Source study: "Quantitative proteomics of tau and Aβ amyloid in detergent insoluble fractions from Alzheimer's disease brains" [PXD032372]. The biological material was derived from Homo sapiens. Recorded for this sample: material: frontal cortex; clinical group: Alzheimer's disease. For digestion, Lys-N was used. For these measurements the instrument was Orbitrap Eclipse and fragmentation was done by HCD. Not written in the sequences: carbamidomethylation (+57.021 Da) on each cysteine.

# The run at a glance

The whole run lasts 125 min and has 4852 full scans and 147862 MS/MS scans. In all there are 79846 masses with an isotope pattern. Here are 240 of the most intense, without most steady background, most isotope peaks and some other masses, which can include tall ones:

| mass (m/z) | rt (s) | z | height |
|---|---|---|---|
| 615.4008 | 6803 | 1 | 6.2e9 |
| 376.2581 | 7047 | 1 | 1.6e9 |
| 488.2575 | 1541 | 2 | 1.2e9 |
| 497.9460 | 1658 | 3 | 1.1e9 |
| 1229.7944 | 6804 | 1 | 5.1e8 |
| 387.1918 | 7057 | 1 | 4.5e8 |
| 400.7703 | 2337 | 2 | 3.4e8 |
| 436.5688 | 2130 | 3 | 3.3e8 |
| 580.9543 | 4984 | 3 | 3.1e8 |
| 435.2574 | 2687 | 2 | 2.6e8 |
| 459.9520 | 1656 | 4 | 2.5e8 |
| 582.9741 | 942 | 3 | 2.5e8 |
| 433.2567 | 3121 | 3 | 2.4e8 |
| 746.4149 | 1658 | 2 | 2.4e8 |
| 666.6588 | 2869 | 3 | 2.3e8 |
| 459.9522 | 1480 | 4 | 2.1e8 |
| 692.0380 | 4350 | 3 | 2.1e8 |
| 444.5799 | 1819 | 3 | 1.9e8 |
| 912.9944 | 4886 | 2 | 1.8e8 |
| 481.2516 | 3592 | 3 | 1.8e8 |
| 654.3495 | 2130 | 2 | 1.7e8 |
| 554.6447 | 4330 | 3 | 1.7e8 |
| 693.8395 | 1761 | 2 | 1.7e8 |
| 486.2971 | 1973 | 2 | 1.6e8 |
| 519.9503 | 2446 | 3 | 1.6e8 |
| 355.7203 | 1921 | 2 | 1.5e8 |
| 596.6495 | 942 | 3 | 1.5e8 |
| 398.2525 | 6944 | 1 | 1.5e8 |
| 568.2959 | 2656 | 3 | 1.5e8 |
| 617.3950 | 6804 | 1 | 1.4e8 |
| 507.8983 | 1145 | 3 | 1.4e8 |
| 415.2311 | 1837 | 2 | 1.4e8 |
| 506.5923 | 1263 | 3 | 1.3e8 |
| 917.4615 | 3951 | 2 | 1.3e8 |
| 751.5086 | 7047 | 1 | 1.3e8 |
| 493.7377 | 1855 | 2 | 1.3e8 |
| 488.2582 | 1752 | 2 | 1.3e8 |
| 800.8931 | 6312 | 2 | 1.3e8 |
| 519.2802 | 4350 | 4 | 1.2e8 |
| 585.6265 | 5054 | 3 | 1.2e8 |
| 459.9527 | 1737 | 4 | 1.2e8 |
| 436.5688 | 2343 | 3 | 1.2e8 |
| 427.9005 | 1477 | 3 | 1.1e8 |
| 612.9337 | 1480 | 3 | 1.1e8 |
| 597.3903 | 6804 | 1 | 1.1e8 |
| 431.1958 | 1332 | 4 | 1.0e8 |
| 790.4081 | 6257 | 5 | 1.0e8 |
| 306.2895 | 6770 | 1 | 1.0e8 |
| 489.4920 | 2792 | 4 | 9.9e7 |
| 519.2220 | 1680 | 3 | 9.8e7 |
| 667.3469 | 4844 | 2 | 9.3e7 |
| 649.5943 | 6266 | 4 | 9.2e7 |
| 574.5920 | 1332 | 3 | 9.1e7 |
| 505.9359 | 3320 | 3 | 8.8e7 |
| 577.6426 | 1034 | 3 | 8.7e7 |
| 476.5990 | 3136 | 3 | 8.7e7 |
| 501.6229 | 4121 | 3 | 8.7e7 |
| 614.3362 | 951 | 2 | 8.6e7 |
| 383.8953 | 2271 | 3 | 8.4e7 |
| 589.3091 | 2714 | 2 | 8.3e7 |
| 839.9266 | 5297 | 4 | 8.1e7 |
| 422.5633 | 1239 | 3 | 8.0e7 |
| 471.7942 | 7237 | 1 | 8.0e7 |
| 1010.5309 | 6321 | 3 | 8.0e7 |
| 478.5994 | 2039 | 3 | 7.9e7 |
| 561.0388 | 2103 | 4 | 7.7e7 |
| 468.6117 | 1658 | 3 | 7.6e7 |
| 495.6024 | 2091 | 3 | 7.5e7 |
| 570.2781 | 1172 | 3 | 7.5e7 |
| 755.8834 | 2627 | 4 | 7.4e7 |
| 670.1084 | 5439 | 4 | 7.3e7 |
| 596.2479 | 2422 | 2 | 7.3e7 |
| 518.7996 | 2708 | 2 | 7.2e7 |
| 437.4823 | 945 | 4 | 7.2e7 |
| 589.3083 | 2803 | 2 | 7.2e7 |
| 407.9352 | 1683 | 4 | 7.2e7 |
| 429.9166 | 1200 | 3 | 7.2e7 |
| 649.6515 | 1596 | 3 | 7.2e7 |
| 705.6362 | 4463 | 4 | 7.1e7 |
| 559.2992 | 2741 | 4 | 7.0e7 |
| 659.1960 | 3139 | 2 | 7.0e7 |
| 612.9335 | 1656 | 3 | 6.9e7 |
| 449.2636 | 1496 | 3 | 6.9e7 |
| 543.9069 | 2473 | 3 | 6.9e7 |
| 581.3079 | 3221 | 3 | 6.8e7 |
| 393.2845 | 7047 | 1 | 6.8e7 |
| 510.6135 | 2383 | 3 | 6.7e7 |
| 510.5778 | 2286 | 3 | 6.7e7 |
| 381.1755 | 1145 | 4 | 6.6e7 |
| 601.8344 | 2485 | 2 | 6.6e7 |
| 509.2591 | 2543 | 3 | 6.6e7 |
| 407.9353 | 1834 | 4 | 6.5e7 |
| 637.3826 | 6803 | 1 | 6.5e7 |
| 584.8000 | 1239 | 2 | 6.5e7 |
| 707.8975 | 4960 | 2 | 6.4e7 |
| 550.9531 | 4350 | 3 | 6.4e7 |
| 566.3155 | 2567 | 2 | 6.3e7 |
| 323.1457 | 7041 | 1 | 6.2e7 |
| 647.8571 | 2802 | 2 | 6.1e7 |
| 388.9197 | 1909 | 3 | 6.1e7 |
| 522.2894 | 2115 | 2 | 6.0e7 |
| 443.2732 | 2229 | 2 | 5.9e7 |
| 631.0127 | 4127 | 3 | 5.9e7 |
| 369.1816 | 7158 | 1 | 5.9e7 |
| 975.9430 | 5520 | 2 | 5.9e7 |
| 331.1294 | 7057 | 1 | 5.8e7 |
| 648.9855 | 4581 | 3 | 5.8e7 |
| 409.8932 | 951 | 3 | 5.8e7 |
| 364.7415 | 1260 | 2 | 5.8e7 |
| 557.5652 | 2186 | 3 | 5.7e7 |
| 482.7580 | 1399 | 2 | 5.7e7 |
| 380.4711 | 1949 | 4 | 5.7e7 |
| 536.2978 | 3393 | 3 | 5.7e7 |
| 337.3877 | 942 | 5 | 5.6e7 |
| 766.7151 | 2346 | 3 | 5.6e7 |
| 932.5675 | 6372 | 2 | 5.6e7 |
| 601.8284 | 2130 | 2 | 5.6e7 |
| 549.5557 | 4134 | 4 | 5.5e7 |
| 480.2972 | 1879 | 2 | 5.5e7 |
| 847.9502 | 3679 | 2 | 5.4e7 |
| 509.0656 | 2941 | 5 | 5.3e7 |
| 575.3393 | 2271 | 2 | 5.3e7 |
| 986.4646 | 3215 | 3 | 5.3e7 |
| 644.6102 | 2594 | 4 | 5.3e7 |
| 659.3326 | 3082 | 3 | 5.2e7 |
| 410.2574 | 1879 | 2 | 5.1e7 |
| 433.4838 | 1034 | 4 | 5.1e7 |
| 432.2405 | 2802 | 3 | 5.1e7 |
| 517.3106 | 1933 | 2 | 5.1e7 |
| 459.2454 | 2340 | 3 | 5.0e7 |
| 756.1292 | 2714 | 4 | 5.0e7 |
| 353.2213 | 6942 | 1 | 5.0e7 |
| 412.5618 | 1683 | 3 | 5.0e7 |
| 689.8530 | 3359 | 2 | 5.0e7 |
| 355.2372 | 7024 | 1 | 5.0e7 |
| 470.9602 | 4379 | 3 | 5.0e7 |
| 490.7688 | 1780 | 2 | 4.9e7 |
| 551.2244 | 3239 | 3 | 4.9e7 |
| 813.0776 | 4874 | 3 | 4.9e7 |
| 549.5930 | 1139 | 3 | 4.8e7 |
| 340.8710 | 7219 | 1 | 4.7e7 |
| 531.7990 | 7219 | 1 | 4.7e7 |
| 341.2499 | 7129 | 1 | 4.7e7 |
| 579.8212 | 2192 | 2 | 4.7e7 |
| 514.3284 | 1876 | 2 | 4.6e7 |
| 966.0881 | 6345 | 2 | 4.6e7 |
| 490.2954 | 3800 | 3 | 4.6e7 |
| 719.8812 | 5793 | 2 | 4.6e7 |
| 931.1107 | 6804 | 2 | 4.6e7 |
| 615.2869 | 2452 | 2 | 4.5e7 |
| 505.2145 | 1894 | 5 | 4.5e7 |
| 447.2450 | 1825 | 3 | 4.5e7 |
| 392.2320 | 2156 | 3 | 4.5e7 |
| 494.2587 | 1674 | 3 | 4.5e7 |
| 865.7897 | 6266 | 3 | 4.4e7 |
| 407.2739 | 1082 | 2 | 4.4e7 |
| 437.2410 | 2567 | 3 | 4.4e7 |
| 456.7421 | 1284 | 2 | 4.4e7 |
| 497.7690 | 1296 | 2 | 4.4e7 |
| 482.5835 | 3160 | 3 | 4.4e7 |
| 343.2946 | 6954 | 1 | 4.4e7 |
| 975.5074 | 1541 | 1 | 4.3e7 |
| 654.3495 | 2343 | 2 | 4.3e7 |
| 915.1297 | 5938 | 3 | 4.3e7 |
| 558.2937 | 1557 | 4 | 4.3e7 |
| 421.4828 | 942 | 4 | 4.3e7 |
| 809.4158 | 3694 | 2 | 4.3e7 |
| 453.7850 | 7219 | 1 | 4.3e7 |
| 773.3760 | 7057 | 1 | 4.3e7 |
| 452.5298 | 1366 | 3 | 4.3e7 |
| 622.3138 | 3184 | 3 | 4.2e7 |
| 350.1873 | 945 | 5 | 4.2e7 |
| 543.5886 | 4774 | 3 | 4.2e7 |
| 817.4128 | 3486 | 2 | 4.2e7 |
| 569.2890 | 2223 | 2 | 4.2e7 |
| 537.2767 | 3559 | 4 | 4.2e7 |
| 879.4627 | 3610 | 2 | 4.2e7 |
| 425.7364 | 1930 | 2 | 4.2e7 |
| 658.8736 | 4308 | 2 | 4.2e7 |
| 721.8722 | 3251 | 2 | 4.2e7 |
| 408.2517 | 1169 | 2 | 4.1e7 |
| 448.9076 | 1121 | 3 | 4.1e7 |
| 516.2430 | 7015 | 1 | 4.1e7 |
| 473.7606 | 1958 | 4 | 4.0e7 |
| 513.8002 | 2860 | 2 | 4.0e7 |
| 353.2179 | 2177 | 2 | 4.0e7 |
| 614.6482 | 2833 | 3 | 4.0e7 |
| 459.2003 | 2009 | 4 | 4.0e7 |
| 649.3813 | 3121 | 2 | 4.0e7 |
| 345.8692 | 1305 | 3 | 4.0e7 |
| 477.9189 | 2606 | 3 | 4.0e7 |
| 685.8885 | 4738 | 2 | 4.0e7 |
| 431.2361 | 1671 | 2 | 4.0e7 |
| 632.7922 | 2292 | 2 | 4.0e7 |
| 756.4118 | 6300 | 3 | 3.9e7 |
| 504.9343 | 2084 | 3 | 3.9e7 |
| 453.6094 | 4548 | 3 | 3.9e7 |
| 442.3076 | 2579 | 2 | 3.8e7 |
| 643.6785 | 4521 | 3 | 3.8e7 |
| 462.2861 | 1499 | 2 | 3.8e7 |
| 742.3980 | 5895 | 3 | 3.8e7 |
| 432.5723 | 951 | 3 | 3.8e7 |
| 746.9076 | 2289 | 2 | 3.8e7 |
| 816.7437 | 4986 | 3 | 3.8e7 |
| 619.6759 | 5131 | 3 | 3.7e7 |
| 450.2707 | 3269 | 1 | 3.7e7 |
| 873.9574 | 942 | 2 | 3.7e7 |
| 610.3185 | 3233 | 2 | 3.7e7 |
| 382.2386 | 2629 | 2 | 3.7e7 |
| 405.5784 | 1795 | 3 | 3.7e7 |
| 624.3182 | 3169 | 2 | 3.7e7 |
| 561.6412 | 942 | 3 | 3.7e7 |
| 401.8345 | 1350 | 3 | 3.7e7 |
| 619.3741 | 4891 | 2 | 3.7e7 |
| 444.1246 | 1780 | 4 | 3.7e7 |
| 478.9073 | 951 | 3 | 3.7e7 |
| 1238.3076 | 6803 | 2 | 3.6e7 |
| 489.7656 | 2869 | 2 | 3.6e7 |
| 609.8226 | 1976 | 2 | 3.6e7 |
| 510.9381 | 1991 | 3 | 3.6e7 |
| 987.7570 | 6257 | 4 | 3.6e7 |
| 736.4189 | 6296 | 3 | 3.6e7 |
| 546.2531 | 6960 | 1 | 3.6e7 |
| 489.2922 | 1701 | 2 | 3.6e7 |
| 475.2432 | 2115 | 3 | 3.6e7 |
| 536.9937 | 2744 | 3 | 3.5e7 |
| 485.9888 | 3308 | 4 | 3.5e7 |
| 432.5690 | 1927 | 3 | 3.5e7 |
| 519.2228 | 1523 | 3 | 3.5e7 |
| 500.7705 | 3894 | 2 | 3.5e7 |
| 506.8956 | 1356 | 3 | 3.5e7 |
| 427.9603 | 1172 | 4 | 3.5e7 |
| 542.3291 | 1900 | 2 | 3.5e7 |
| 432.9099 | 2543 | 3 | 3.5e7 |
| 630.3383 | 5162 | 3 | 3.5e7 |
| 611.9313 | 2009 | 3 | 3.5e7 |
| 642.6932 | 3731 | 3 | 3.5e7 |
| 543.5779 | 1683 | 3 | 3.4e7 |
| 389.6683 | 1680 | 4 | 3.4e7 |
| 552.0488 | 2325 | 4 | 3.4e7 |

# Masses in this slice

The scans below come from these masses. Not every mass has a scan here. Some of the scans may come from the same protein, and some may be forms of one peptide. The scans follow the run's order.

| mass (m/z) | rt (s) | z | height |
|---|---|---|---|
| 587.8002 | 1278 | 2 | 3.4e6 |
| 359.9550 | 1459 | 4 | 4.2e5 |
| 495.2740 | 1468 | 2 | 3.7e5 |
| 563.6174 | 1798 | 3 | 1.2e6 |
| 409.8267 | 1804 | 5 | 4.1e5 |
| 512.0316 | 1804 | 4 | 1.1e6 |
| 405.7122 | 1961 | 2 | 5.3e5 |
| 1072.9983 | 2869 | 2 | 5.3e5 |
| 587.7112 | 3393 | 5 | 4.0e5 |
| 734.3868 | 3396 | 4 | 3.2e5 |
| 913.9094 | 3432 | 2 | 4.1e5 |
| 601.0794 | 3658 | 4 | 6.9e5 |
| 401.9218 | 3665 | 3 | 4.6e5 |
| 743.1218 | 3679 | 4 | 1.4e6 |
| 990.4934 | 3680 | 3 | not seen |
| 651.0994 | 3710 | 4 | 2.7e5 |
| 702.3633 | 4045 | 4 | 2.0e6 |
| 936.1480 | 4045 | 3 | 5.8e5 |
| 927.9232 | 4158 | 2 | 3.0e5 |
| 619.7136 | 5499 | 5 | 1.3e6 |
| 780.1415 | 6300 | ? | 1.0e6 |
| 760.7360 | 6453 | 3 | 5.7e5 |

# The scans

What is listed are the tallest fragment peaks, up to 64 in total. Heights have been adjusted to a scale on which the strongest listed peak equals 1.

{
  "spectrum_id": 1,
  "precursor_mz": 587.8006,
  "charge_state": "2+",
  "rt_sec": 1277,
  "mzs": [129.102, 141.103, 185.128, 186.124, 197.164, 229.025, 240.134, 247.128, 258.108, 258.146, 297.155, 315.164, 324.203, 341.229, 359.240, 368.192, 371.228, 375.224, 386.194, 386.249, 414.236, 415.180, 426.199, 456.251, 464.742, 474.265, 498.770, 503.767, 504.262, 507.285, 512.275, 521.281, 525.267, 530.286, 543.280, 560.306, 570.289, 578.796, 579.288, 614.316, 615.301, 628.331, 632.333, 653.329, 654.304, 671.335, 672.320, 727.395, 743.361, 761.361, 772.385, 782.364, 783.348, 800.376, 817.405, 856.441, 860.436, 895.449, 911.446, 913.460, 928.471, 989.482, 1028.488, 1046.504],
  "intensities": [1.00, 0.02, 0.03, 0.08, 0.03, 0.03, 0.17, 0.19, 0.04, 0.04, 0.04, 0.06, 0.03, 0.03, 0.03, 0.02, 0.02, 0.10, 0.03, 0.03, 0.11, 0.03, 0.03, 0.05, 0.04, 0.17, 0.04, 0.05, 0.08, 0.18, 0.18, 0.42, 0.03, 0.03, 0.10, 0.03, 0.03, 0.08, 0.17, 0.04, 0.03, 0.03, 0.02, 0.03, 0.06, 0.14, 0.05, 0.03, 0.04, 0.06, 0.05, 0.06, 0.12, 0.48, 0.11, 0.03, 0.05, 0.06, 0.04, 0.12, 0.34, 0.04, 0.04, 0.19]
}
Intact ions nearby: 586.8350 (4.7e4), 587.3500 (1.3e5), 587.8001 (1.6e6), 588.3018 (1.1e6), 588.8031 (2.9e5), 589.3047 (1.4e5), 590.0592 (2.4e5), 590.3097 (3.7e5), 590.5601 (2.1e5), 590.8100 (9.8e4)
Assignment: KGEVEQEKLD, 0.99
Annotated peaks: y2 at 247.128; y3 at 375.224; y4 at 504.262; y5 at 632.333; y6 at 761.361; y7 at 860.436; y8 at 989.482; y9 at 1046.504; b2 at 186.124; b3 at 315.164; b4 at 414.236; b5 at 543.280; b6 at 671.335; b7 at 800.376; b8 at 928.471; b8^2+ at 464.742; b9^2+ at 521.281; y5-H2O at 614.316; y5-NH3 at 615.301; y6-H2O at 743.361; y9-H2O at 1028.488; b3-H2O at 297.155; b5-H2O at 525.267; b6-H2O at 653.329; b6-NH3 at 654.304; b7-H2O at 782.364; b7-NH3 at 783.348; b8-NH3 at 911.446; b9-H2O^2+ at 512.275; a7 at 772.385; parent-H2O^2+ at 578.796; parent-NH3^2+ at 579.288; int EK-H2O at 240.134; int EQ at 258.108; int EK at 258.146; int EKL at 371.228; int GEVE at 415.180

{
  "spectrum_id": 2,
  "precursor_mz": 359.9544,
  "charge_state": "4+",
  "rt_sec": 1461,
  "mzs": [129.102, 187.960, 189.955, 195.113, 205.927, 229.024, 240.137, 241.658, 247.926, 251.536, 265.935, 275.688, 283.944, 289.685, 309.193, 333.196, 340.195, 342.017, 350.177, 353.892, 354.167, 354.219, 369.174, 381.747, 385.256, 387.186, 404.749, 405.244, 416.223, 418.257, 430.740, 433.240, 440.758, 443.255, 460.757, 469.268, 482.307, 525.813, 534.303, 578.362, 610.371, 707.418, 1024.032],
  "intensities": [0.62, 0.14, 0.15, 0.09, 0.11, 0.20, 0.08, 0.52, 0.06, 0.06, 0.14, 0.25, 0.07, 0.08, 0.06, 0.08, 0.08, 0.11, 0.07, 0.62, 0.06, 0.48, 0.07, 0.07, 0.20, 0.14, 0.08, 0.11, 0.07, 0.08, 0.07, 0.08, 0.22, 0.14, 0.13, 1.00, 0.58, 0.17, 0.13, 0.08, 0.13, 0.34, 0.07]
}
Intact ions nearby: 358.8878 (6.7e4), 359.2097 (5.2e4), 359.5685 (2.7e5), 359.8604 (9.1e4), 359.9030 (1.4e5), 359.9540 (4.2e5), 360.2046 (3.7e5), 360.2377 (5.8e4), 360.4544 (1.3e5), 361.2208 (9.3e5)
Assignment: KEELGAVRLRHE, 0.90
Annotated peaks: y6^2+ at 405.244; y7^2+ at 440.758; y8^2+ at 469.268; y9^2+ at 525.813; b3 at 387.186; y8-NH3^2+ at 460.757; b2-H2O at 240.137; b3-H2O at 369.174; b8-H2O^2+ at 433.240

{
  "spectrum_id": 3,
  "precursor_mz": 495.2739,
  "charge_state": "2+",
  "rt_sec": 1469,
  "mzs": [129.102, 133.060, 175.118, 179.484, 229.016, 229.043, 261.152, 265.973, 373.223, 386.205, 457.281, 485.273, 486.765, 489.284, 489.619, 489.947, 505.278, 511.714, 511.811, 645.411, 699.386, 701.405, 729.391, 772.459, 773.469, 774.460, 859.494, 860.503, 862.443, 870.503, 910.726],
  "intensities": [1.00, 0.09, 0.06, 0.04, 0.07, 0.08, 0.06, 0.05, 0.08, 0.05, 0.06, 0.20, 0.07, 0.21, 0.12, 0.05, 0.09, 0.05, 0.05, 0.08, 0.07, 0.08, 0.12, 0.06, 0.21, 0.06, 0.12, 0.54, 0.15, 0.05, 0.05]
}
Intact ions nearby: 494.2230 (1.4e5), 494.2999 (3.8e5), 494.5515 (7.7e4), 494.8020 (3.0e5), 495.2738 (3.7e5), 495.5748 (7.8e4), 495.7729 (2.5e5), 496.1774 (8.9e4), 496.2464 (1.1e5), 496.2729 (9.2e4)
Assignment: KGEAVPFKN, 0.99
Annotated peaks: y1 at 133.060; y2 at 261.152; y4 at 505.278; b4 at 386.205; b5 at 485.273; b7 at 729.391; parent-NH3^2+ at 486.765

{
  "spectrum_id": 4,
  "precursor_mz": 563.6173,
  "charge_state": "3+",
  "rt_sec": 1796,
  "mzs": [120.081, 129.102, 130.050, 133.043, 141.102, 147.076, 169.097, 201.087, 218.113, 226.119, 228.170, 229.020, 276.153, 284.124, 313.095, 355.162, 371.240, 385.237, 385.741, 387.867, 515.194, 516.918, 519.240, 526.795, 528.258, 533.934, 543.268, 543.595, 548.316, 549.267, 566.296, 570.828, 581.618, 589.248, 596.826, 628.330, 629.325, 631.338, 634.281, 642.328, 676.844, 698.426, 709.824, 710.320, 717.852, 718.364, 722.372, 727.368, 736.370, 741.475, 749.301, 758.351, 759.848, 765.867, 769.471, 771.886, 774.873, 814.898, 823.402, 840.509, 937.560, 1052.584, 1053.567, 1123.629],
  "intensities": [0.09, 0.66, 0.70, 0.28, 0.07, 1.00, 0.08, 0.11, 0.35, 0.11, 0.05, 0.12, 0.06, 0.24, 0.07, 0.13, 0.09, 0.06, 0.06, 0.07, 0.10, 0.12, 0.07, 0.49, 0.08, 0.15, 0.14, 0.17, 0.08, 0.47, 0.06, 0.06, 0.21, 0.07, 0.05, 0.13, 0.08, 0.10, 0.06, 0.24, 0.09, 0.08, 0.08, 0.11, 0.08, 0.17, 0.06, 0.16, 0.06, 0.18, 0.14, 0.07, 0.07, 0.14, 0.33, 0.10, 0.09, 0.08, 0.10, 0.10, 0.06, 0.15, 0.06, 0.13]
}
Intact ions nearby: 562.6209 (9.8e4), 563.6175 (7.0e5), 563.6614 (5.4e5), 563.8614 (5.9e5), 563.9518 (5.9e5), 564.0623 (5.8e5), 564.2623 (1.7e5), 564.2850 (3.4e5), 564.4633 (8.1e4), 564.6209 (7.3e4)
Assignment: KRVGLSGAPADACSTAQ, 0.99
Annotated peaks: y1 at 147.076; y2 at 218.113; b7 at 698.426; b8 at 769.471; b8^2+ at 385.237; b10 at 937.560; b11 at 1052.584; b11^2+ at 526.795; b12 at 1123.629; b13^2+ at 642.328; b15^2+ at 736.370; b16^2+ at 771.886; y1-NH3 at 130.050; y2-NH3 at 201.087; b14-H2O^2+ at 676.844; b15-H2O^2+ at 727.368; a8 at 741.475; int AP-CO at 141.102; int AP at 169.097; int GAP at 226.119; int PAD at 284.124; int APAD at 355.162; int PADAC at 515.194; immonium C(cam) at 133.043

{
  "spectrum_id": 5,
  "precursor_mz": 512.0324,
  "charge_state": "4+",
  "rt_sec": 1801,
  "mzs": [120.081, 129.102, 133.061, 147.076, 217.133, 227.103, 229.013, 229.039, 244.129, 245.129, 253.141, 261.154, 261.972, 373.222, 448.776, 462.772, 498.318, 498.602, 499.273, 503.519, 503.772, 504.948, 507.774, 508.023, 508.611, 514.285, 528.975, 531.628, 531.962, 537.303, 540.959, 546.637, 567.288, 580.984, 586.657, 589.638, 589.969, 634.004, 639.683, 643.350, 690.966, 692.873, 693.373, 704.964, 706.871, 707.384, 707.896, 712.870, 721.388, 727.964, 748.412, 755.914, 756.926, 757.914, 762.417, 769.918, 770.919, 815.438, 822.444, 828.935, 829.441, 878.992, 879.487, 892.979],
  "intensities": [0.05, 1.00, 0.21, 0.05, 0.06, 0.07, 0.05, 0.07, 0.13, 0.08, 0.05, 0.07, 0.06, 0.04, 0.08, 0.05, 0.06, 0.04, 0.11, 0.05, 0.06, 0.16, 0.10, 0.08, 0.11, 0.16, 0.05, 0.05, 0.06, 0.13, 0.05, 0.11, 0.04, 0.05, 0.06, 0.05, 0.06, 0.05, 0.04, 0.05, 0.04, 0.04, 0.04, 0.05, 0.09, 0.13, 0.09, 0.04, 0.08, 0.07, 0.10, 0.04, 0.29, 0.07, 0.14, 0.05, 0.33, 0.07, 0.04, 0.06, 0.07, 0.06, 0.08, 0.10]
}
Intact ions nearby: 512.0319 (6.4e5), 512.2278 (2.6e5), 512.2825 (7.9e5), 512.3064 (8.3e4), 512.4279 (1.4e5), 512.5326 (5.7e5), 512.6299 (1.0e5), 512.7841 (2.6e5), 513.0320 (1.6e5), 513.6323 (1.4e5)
Assignment: KCNRILDRKGEAVPFKN, 0.90
Annotated peaks: y1 at 133.061; y2 at 261.154; y4^2+ at 253.141; y15^2+ at 878.992; y16^3+ at 639.683; b12^2+ at 721.388; b13^2+ at 770.919; b13^3+ at 514.285; b14^3+ at 546.637; b15^2+ at 892.979; y2-NH3 at 244.129; b12-NH3^2+ at 712.870; b13-NH3^2+ at 762.417; parent-NH3^4+ at 507.774; int PFK at 373.222; immonium F at 120.081; parent-NH3^4+ isotope at 508.023; y15^2+ isotope at 879.487

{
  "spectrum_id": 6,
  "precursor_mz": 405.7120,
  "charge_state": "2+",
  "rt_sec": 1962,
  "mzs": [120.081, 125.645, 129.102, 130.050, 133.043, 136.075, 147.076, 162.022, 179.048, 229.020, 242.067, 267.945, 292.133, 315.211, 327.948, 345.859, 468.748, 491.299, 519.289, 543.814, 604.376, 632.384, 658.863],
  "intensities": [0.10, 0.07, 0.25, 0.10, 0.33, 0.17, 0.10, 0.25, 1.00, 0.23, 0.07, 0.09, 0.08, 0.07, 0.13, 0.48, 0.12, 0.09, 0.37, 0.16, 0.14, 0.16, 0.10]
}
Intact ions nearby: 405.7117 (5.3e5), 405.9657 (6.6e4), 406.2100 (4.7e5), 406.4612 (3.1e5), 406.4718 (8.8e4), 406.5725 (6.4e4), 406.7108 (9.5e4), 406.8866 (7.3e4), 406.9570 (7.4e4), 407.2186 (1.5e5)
Assignment: KAVGYIC, 0.50
Annotated peaks: y1 at 179.048; y2 at 292.133; b5 at 519.289; b6 at 632.384; a5 at 491.299; immonium C(cam) at 133.043; immonium Y at 136.075

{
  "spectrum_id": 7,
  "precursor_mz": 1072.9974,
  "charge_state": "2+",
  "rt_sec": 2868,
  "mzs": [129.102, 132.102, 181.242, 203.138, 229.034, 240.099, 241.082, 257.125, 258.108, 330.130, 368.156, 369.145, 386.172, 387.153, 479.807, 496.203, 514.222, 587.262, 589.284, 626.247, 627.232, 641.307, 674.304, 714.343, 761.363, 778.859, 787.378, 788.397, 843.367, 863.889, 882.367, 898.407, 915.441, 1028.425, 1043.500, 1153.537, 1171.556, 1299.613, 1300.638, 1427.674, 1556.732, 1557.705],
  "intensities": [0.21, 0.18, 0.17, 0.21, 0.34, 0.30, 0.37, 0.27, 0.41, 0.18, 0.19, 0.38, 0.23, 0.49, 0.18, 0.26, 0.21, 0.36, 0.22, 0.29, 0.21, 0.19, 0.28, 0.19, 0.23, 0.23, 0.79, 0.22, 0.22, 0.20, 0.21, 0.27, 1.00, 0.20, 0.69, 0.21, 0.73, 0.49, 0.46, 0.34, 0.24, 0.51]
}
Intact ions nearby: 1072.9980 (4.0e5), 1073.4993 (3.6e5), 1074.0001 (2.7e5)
Assignment: KEAEESLQQQQQEQEEAL, 0.99
Annotated peaks: y1 at 132.102; y2 at 203.138; y5 at 589.284; b5 at 587.262; b6 at 674.304; b7 at 787.378; b8 at 915.441; b9 at 1043.500; b10 at 1171.556; b11 at 1299.613; b12 at 1427.674; b12^2+ at 714.343; b13 at 1556.732; b13^2+ at 778.859; b8-NH3 at 898.407; b10-H2O at 1153.537; b11-H2O^2+ at 641.307; int QE-H2O at 240.099; int QQ at 257.125; int QE at 258.108; int EAE at 330.130; int EQE at 387.153; int QQQE at 514.222

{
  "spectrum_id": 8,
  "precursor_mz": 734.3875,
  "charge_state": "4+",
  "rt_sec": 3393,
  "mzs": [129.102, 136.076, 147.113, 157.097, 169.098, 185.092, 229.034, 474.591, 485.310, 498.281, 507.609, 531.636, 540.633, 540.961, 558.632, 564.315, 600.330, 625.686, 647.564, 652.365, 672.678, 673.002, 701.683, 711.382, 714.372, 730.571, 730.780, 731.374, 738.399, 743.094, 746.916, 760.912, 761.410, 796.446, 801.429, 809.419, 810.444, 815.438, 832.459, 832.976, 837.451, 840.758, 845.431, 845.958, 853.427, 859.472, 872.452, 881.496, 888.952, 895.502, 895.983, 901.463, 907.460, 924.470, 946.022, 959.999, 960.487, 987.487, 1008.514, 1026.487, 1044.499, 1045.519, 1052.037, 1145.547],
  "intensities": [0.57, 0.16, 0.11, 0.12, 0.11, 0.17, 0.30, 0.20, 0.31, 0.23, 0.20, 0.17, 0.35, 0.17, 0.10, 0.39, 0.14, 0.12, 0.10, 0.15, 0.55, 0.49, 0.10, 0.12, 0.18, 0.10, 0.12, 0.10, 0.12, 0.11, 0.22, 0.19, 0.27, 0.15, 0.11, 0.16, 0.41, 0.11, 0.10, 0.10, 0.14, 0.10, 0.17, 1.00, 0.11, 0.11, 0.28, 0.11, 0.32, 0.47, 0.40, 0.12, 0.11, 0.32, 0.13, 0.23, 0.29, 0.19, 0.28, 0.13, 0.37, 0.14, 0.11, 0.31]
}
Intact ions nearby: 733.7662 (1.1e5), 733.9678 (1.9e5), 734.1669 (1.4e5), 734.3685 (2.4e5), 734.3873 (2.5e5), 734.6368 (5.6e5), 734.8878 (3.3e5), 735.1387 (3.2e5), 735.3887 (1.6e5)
Assignment: KGIIDSTVGEHRQVVAVTGDGTNDGPALK, 0.90
Annotated peaks: y1 at 147.113; y5 at 485.310; y6 at 600.330; y7 at 714.372; y8 at 815.438; y9 at 872.452; y10 at 987.487; y11 at 1044.499; y12 at 1145.547; b13^2+ at 711.382; b13^3+ at 474.591; b14^2+ at 760.912; b14^3+ at 507.609; b15^2+ at 810.444; b15^3+ at 540.633; b16^2+ at 845.958; b16^3+ at 564.315; b17^2+ at 895.502; b18^2+ at 946.022; y1-H2O at 129.102; y11-H2O at 1026.487; b2-NH3 at 169.098; b8-H2O at 796.446; b15-H2O^2+ at 801.429; b16-NH3^2+ at 837.451; b21-NH3^2+ at 1052.037; int VG at 157.097; b14^2+ isotope at 761.410

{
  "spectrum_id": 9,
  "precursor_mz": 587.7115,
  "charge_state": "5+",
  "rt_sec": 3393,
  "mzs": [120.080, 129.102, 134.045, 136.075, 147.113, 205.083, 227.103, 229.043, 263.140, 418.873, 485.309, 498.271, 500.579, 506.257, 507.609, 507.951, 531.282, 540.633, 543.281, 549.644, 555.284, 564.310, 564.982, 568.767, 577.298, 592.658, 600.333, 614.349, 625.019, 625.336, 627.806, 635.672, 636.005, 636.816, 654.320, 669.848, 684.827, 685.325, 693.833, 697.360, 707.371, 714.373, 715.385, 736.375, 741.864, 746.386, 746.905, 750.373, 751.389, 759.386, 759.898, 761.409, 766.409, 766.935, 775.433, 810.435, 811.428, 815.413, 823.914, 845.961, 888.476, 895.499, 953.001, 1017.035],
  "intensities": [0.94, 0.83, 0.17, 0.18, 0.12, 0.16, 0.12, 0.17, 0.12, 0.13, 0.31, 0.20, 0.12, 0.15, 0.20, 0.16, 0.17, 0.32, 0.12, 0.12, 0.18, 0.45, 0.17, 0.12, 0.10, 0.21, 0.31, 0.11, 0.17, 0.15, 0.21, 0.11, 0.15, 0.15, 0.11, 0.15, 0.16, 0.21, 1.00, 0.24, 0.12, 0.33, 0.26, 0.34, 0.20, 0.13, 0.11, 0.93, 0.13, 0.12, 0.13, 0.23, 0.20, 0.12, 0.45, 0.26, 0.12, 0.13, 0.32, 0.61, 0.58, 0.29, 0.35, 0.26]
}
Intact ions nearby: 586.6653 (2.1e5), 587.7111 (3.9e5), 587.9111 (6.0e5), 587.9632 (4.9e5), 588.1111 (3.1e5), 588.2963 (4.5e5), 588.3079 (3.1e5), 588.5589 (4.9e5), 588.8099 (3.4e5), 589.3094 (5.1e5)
Same neutral mass as scan 8, in a different charge state and at about the same time. The peaks in common include that scan's b15^3+, b16^2+, b16^3+, b17^2+, y1, y5, y6 and y7.
Assignment: KGIIDSTVGEHRQVVAVTGDGTNDGPALK, 0.90
Annotated peaks: y1 at 147.113; y5 at 485.309; y6 at 600.333; y7 at 714.373; y8 at 815.413; b6 at 614.349; b7 at 715.385; b14^3+ at 507.609; b15^2+ at 810.435; b15^3+ at 540.633; b16^2+ at 845.961; b16^3+ at 564.310; b17^2+ at 895.499; b21^3+ at 707.371; y1-H2O at 129.102; y7-NH3 at 697.360

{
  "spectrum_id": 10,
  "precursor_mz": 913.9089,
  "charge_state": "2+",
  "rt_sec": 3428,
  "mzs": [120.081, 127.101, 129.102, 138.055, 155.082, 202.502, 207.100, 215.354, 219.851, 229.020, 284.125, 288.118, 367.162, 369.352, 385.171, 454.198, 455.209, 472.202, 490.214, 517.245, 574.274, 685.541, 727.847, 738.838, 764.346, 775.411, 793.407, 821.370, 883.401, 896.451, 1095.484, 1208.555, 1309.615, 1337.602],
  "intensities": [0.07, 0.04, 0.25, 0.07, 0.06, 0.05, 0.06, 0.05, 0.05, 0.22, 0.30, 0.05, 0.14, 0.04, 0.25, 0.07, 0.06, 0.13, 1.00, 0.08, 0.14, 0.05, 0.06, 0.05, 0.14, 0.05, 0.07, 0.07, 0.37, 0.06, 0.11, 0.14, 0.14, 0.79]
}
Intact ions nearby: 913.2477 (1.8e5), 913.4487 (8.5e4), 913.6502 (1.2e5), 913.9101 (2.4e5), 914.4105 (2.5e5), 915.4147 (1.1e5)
Assignment: KECVGPPDPDLEPGETS, 0.90
Annotated peaks: y2 at 207.100; y5 at 490.214; b4 at 517.245; b5 at 574.274; b8 at 883.401; b10 at 1095.484; b11 at 1208.555; b12 at 1337.602; y5-H2O at 472.202; a12 at 1309.615; int GP at 155.082; int EPG at 284.125; int GET at 288.118; int GPPD at 367.162; int PGET at 385.171

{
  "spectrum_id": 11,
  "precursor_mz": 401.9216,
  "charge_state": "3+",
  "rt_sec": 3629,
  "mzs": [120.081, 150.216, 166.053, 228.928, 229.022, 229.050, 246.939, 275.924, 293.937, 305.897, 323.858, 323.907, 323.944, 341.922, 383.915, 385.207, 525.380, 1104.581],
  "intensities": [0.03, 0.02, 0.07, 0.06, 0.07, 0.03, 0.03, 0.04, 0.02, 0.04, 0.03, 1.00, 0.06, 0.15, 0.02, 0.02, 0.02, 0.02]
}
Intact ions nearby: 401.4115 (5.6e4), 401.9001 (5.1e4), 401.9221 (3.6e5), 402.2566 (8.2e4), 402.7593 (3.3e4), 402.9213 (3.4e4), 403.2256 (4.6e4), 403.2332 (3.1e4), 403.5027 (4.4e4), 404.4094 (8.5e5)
Assignment: none found

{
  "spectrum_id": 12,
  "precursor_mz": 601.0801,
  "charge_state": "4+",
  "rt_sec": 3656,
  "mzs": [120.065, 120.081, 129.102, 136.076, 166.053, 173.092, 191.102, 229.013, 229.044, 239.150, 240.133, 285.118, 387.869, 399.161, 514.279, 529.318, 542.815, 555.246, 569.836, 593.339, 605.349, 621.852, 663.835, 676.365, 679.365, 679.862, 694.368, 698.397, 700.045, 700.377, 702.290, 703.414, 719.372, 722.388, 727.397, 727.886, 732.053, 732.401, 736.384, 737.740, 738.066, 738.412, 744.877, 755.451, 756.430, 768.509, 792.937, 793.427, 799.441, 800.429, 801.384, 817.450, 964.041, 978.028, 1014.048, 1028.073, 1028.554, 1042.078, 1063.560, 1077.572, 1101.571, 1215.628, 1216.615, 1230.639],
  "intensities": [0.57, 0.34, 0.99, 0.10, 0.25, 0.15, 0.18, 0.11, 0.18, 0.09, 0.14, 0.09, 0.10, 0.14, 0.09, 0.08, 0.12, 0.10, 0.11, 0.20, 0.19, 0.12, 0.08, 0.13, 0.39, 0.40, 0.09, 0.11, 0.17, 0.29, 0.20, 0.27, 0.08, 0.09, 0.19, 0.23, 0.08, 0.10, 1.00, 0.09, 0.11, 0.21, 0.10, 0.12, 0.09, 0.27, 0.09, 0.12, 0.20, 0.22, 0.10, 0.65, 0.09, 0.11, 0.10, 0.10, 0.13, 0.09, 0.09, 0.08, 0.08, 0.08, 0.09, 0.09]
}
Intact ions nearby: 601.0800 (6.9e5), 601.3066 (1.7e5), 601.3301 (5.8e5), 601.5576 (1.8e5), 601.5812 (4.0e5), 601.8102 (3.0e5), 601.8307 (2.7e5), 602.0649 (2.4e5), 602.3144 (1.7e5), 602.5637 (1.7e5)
Assignment: KQAGITVRMVTGDNINTARAIAT, 0.99
Annotated peaks: y1 at 120.065; y2 at 191.102; y7 at 703.414; y8 at 817.450; y12 at 1216.615; b10^2+ at 542.815; b11^2+ at 593.339; b12^2+ at 621.852; b13^2+ at 679.365; b14^2+ at 736.384; b15^2+ at 792.937; b19^2+ at 1014.048; b19^3+ at 676.365; b20^3+ at 700.045; b21^3+ at 737.740; y2-H2O at 173.092; y8-H2O at 799.441; y8-NH3 at 800.429; y10-NH3^2+ at 514.279; y20-H2O^2+ at 1028.554; b2-H2O at 239.150; b2-NH3 at 240.133; b2-H2O^2+ at 120.081; b14-NH3^2+ at 727.886; b13^2+ isotope at 679.862; b20^3+ isotope at 700.377

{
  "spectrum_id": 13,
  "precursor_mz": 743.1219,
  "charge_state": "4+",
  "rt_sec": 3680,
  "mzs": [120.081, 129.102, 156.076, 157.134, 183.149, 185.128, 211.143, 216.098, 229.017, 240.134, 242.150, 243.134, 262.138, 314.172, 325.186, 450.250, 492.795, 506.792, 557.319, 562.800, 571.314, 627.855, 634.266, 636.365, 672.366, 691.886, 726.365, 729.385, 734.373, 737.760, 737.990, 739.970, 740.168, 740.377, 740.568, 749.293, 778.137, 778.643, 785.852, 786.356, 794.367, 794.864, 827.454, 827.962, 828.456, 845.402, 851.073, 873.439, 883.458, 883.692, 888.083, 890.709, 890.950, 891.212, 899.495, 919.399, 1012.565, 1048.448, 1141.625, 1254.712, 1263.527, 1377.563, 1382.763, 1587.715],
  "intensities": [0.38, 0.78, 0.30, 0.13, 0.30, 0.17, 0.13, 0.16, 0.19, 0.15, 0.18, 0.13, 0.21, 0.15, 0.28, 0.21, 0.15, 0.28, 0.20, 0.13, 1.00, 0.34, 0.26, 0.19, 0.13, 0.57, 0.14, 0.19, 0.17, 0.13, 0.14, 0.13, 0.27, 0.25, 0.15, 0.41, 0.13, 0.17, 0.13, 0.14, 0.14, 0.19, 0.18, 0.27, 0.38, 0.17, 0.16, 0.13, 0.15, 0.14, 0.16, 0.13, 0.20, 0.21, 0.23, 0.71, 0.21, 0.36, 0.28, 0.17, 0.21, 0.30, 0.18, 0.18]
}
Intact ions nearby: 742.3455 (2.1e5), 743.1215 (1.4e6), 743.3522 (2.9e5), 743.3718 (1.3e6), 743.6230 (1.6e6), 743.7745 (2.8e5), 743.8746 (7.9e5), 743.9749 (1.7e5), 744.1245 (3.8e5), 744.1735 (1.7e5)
Assignment: KAKTQDGVALEIQPLNSQEGIDNEEKD, 0.99
Annotated peaks: y2 at 262.138; y5 at 634.266; y6 at 749.293; y8 at 919.399; y9 at 1048.448; y11 at 1263.527; y12 at 1377.563; y14 at 1587.715; y14^2+ at 794.367; b6 at 672.366; b7 at 729.385; b8 at 828.456; b9 at 899.495; b9^2+ at 450.250; b10 at 1012.565; b10^2+ at 506.792; b11 at 1141.625; b11^2+ at 571.314; b12 at 1254.712; b12^2+ at 627.855; b13 at 1382.763; b13^2+ at 691.886; y14-NH3^2+ at 785.852; b11-NH3^2+ at 562.800; int AL-CO at 157.134; int PL-CO at 183.149; int AL at 185.128; int PL at 211.143; int SQ at 216.098; int IQ at 242.150; int LE at 243.134; int ALE at 314.172; int PLN at 325.186; y14-NH3^2+ isotope at 786.356; y14^2+ isotope at 794.864

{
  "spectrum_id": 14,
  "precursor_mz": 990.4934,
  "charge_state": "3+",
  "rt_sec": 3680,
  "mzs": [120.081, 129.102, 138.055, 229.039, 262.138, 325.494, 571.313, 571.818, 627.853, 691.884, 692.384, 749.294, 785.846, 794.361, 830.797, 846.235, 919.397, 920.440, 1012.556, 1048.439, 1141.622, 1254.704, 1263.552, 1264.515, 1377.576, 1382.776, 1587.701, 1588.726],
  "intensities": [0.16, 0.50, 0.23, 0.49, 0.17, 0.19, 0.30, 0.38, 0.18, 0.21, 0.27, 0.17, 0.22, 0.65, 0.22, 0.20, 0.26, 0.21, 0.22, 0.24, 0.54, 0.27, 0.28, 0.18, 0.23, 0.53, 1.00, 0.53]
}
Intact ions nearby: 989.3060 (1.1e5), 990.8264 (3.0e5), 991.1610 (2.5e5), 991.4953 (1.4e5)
Same neutral mass as scan 13, in a different charge state and at about the same time. The peaks in common include scan 13's b13^2+, y2, y6, y8, y9, y12, y14 and y14^2+.
Assignment: KAKTQDGVALEIQPLNSQEGIDNEEKD, 0.90
Annotated peaks: y2 at 262.138; y6 at 749.294; y8 at 919.397; y9 at 1048.439; y12 at 1377.576; y14 at 1587.701; y14^2+ at 794.361; b11 at 1141.622; b11^2+ at 571.313; b12 at 1254.704; b12^2+ at 627.853; b13 at 1382.776; b13^2+ at 691.884; y14-NH3^2+ at 785.846; b11^2+ isotope at 571.818; b13^2+ isotope at 692.384

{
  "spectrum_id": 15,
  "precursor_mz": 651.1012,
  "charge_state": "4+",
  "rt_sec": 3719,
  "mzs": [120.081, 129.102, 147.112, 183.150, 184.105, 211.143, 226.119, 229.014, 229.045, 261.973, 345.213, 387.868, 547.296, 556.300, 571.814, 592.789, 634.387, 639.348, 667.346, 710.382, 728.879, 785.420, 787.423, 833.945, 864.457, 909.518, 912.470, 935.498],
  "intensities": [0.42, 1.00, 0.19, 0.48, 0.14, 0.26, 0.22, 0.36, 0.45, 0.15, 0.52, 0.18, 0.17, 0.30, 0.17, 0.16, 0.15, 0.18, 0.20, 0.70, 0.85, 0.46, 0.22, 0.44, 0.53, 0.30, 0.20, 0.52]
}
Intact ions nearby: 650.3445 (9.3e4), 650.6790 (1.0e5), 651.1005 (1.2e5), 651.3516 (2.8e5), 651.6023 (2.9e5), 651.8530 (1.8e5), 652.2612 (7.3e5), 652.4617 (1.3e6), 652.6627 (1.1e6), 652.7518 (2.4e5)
Assignment: KPNIEGAPGAPIGNTFQHVQSLPTK, 0.90
Annotated peaks: y1 at 147.112; y3 at 345.213; y8 at 909.518; y13^2+ at 728.879; y14^2+ at 785.420; y15^2+ at 833.945; y15^3+ at 556.300; b6 at 639.348; b7 at 710.382; b9 at 864.457; b10 at 935.498; y1-H2O at 129.102; int PI-CO at 183.150; int PI at 211.143; int GAP at 226.119; immonium F at 120.081

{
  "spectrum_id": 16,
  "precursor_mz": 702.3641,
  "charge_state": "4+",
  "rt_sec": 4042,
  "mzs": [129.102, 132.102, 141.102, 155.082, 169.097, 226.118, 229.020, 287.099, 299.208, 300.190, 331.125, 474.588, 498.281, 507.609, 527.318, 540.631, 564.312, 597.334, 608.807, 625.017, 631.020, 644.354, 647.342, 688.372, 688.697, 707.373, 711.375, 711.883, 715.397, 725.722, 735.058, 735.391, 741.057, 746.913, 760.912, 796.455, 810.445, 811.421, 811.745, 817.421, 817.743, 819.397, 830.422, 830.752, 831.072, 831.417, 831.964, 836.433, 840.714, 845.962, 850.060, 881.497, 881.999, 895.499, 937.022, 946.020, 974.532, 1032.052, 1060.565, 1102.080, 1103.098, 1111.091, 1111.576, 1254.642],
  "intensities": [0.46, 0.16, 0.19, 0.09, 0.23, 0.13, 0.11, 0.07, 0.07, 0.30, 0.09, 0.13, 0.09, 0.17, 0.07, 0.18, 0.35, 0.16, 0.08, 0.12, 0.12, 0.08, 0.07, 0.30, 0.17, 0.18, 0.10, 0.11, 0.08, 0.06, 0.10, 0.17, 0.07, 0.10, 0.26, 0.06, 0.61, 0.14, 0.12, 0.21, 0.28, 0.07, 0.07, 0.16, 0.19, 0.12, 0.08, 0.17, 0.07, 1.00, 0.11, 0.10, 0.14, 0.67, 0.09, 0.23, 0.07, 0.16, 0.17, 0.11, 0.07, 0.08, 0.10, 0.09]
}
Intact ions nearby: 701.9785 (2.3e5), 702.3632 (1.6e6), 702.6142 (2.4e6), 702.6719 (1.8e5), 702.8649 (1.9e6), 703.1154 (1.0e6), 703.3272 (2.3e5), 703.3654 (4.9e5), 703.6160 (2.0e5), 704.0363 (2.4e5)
Relative to scan 8, this peptide measures about 128.09 Da lighter. Shared peaks include scan 8's b14^2+, b14^3+, b15^2+, b15^3+, b16^2+, b16^3+, b17^2+ and b18^2+.
Assignment: KGIIDSTVGEHRQVVAVTGDGTNDGPAL, 0.99
Annotated peaks: y1 at 132.102; y3 at 300.190; b3 at 299.208; b5 at 527.318; b7 at 715.397; b12^2+ at 647.342; b13^2+ at 711.375; b13^3+ at 474.588; b14^2+ at 760.912; b14^3+ at 507.609; b15^2+ at 810.445; b15^3+ at 540.631; b16^2+ at 845.962; b16^3+ at 564.312; b17^2+ at 895.499; b17^3+ at 597.334; b18^2+ at 946.020; b18^3+ at 631.020; b19^2+ at 974.532; b20^2+ at 1032.052; b20^3+ at 688.372; b21^2+ at 1060.565; b21^3+ at 707.373; b22^2+ at 1111.091; b22^3+ at 741.057; b24^3+ at 817.421; b2-NH3 at 169.097; b3-H2O^2+ at 141.102; b8-H2O at 796.455; b18-H2O^2+ at 937.022; b22-H2O^2+ at 1102.080; int GP at 155.082; int GPA at 226.118; int NDG at 287.099; int TND at 331.125; b13^2+ isotope at 711.883

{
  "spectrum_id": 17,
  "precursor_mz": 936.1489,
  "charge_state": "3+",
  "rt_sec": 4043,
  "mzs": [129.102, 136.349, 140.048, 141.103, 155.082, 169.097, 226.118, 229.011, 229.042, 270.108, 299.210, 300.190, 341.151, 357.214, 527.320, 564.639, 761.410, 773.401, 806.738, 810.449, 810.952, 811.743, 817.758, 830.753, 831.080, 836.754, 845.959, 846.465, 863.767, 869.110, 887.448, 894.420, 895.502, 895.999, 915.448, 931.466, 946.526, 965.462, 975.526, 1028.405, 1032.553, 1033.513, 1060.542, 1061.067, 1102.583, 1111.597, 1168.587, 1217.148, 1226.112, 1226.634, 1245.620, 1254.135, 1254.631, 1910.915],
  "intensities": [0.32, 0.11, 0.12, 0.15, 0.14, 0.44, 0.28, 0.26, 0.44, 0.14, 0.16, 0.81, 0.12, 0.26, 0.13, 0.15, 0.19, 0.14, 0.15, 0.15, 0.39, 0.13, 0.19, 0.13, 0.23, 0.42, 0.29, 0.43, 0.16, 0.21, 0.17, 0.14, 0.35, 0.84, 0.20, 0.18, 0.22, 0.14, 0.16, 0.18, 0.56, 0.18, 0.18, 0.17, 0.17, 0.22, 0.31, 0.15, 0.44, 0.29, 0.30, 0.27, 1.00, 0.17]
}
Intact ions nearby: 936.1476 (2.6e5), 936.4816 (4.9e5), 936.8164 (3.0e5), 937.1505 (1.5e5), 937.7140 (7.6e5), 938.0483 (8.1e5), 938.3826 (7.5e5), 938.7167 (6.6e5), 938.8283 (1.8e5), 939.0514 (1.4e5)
The same neutral mass as scan 16, in a different charge state and at about the same time. Shared peaks include scan 16's b3, b5, b15^2+, b16^2+, b17^2+, b21^2+ and y3.
Assignment: KGIIDSTVGEHRQVVAVTGDGTNDGPAL, 0.90
Annotated peaks: y3 at 300.190; y4 at 357.214; y25^2+ at 1254.631; y25^3+ at 836.754; b3 at 299.210; b5 at 527.320; b15^2+ at 810.449; b16^2+ at 845.959; b17^2+ at 895.502; b21^2+ at 1060.542; b25^2+ at 1254.135; b2-NH3 at 169.097; b3-H2O^2+ at 141.103; b22-NH3^2+ at 1102.583; b25-NH3^2+ at 1245.620; int GPA at 226.118; int DGP at 270.108; b16^2+ isotope at 846.465

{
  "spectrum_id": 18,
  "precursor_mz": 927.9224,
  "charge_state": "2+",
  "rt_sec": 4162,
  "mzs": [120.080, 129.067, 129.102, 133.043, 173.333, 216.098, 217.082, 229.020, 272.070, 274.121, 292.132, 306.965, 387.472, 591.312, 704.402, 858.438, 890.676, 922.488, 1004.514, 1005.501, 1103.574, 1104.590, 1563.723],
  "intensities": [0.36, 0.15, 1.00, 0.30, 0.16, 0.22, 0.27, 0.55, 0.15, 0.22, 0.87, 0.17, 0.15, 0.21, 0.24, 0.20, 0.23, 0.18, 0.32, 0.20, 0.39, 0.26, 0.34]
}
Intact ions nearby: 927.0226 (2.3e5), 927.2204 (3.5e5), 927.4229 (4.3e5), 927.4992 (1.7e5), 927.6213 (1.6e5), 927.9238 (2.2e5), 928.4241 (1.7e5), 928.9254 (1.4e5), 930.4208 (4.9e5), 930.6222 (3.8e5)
Assignment: KEVAYLGNEVSDEECL, 0.90
Annotated peaks: y2 at 292.132; b5 at 591.312; b6 at 704.402; b9 at 1004.514; b10 at 1103.574; b14 at 1563.723; y2-H2O at 274.121; b8-NH3 at 858.438; immonium C(cam) at 133.043

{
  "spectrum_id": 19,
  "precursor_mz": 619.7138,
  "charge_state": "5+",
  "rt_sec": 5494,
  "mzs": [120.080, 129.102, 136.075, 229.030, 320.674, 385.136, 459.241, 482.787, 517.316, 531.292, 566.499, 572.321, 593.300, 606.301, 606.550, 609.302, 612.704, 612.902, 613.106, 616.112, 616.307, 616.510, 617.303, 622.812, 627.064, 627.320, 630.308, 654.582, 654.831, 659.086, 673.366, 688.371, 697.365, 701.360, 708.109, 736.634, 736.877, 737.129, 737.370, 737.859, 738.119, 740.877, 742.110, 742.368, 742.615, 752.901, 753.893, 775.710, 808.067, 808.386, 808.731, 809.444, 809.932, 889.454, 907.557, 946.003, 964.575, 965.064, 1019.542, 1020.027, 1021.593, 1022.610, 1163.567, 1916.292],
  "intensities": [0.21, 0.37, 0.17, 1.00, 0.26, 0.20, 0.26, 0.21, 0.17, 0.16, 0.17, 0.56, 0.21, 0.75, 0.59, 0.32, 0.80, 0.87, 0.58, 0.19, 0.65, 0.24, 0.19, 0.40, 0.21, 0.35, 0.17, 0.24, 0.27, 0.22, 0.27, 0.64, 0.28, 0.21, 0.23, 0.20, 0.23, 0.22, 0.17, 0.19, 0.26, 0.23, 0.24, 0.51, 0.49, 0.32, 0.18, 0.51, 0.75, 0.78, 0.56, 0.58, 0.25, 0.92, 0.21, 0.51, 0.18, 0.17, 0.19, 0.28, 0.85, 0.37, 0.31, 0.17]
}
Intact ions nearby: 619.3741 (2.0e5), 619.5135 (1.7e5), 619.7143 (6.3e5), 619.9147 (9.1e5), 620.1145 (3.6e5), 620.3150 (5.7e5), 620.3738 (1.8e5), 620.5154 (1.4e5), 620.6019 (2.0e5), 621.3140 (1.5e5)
Assignment: KCGILTPGDDFLCLEGKEFNRLIRNE, 0.90
Annotated peaks: y4 at 531.292; y11^2+ at 688.371; y12^2+ at 752.901; y13^2+ at 809.444; y14^2+ at 889.454; y14^3+ at 593.300; y15^2+ at 946.003; y16^2+ at 1019.542; y19^3+ at 775.710; y20^3+ at 808.067; b4 at 459.241; b5 at 572.321; b6 at 673.366; parent-H2O^5+ at 616.112; parent-NH3^5+ at 616.307; int PGDD at 385.136; immonium F at 120.080; parent-NH3^5+ isotope at 616.510

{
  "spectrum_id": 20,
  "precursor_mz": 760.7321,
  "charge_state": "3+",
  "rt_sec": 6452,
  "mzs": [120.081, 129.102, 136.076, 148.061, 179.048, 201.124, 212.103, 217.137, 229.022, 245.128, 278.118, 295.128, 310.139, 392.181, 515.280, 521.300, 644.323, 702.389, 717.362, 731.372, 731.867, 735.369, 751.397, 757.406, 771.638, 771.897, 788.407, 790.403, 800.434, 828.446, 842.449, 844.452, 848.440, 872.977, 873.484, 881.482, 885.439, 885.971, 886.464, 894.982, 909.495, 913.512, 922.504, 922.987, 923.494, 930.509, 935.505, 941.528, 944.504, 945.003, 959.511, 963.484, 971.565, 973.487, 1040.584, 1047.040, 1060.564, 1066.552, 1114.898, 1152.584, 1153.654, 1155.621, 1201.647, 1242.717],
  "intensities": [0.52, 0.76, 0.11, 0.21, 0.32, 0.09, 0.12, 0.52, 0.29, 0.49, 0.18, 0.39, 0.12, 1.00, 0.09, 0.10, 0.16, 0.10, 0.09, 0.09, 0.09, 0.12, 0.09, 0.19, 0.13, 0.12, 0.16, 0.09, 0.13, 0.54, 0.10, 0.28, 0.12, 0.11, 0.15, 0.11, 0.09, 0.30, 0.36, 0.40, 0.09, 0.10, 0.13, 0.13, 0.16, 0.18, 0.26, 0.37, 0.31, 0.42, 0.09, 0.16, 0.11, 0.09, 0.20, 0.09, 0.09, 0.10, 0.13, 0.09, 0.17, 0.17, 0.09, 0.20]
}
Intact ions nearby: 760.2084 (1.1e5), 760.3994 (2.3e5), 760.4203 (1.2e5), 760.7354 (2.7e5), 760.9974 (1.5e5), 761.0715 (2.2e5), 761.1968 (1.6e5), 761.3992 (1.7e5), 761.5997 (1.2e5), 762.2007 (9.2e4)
Assignment: KLCWFLDEAAARLLTVPFE with an M+1 precursor, 0.99
Annotated peaks: y1 at 148.061; y2 at 295.128; y3 at 392.181; b5 at 735.369; b6 at 848.440; b7 at 963.484; b12^2+ at 731.372; b14^2+ at 844.452; b15^2+ at 894.982; b16^2+ at 944.504; b18^2+ at 1066.552; b5-H2O at 717.362; b11-H2O^2+ at 644.323; b15-H2O^2+ at 885.971; b15-NH3^2+ at 886.464; b16-H2O^2+ at 935.505; immonium F at 120.081; b12^2+ isotope at 731.867; b16^2+ isotope at 945.003

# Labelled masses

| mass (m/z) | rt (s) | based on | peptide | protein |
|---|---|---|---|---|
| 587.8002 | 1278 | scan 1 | KGEVEQEKLD | ATP2B4 |
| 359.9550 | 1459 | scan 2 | KEELGAVRLRHE | GRIPAP1 |
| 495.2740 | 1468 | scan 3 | KGEAVPFKN | ATP2B4 |
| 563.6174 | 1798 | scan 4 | KRVGLSGAPADACSTAQ | CMAS |
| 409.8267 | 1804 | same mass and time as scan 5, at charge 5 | KCNRILDRKGEAVPFKN | ATP2B4 |
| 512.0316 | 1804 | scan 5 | KCNRILDRKGEAVPFKN | ATP2B4 |
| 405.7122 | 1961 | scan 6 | KAVGYIC (only a guess) | CMAS, if the peptide is right |
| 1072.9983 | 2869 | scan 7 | KEAEESLQQQQQEQEEAL | GRIPAP1 |
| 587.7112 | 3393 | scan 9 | KGIIDSTVGEHRQVVAVTGDGTNDGPALK | ATP2B4 |
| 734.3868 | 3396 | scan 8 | KGIIDSTVGEHRQVVAVTGDGTNDGPALK | ATP2B4 |
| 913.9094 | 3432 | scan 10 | KECVGPPDPDLEPGETS | GRIPAP1 |
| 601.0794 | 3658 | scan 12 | KQAGITVRMVTGDNINTARAIAT | ATP2B4 |
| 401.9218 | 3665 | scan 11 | unknown | - |
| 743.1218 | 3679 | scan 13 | KAKTQDGVALEIQPLNSQEGIDNEEKD | ATP2B4 |
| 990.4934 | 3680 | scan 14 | KAKTQDGVALEIQPLNSQEGIDNEEKD | ATP2B4 |
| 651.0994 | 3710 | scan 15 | KPNIEGAPGAPIGNTFQHVQSLPTK | SEC31A |
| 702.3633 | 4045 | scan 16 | KGIIDSTVGEHRQVVAVTGDGTNDGPAL | ATP2B4 |
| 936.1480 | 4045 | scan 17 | KGIIDSTVGEHRQVVAVTGDGTNDGPAL | ATP2B4 |
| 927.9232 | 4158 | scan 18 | KEVAYLGNEVSDEECL | CMAS |
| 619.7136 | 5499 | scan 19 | KCGILTPGDDFLCLEGKEFNRLIRNE | ATP2B4 |
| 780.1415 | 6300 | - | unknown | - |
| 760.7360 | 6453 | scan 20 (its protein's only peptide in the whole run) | KLCWFLDEAAARLLTVPFE with an M+1 precursor | PGLS (rests on one peptide) |

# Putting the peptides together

- Scans 1, 3, 5, 8, 9, 12, 13, 14, 16, 17 and 19: 8 peptides of Plasma membrane calcium-transporting ATPase 4 (ATP2B4, P23634). These scans cover residues 312-338, 600-616, 686-744 and 766-794 of its 1241 residues.
- Scans 2, 7 and 10: 3 peptides of GRIP1-associated protein 1 (GRIPAP1, Q4V328). These scans cover residues 448-459, 530-547 and 825-841 of its 841 residues.
- Scans 4 and 18: 2 peptides of N-acylneuraminate cytidylyltransferase (CMAS, Q8NFW8). These scans cover residues 366-398 of its 434 residues. Scan 6 may belong here too.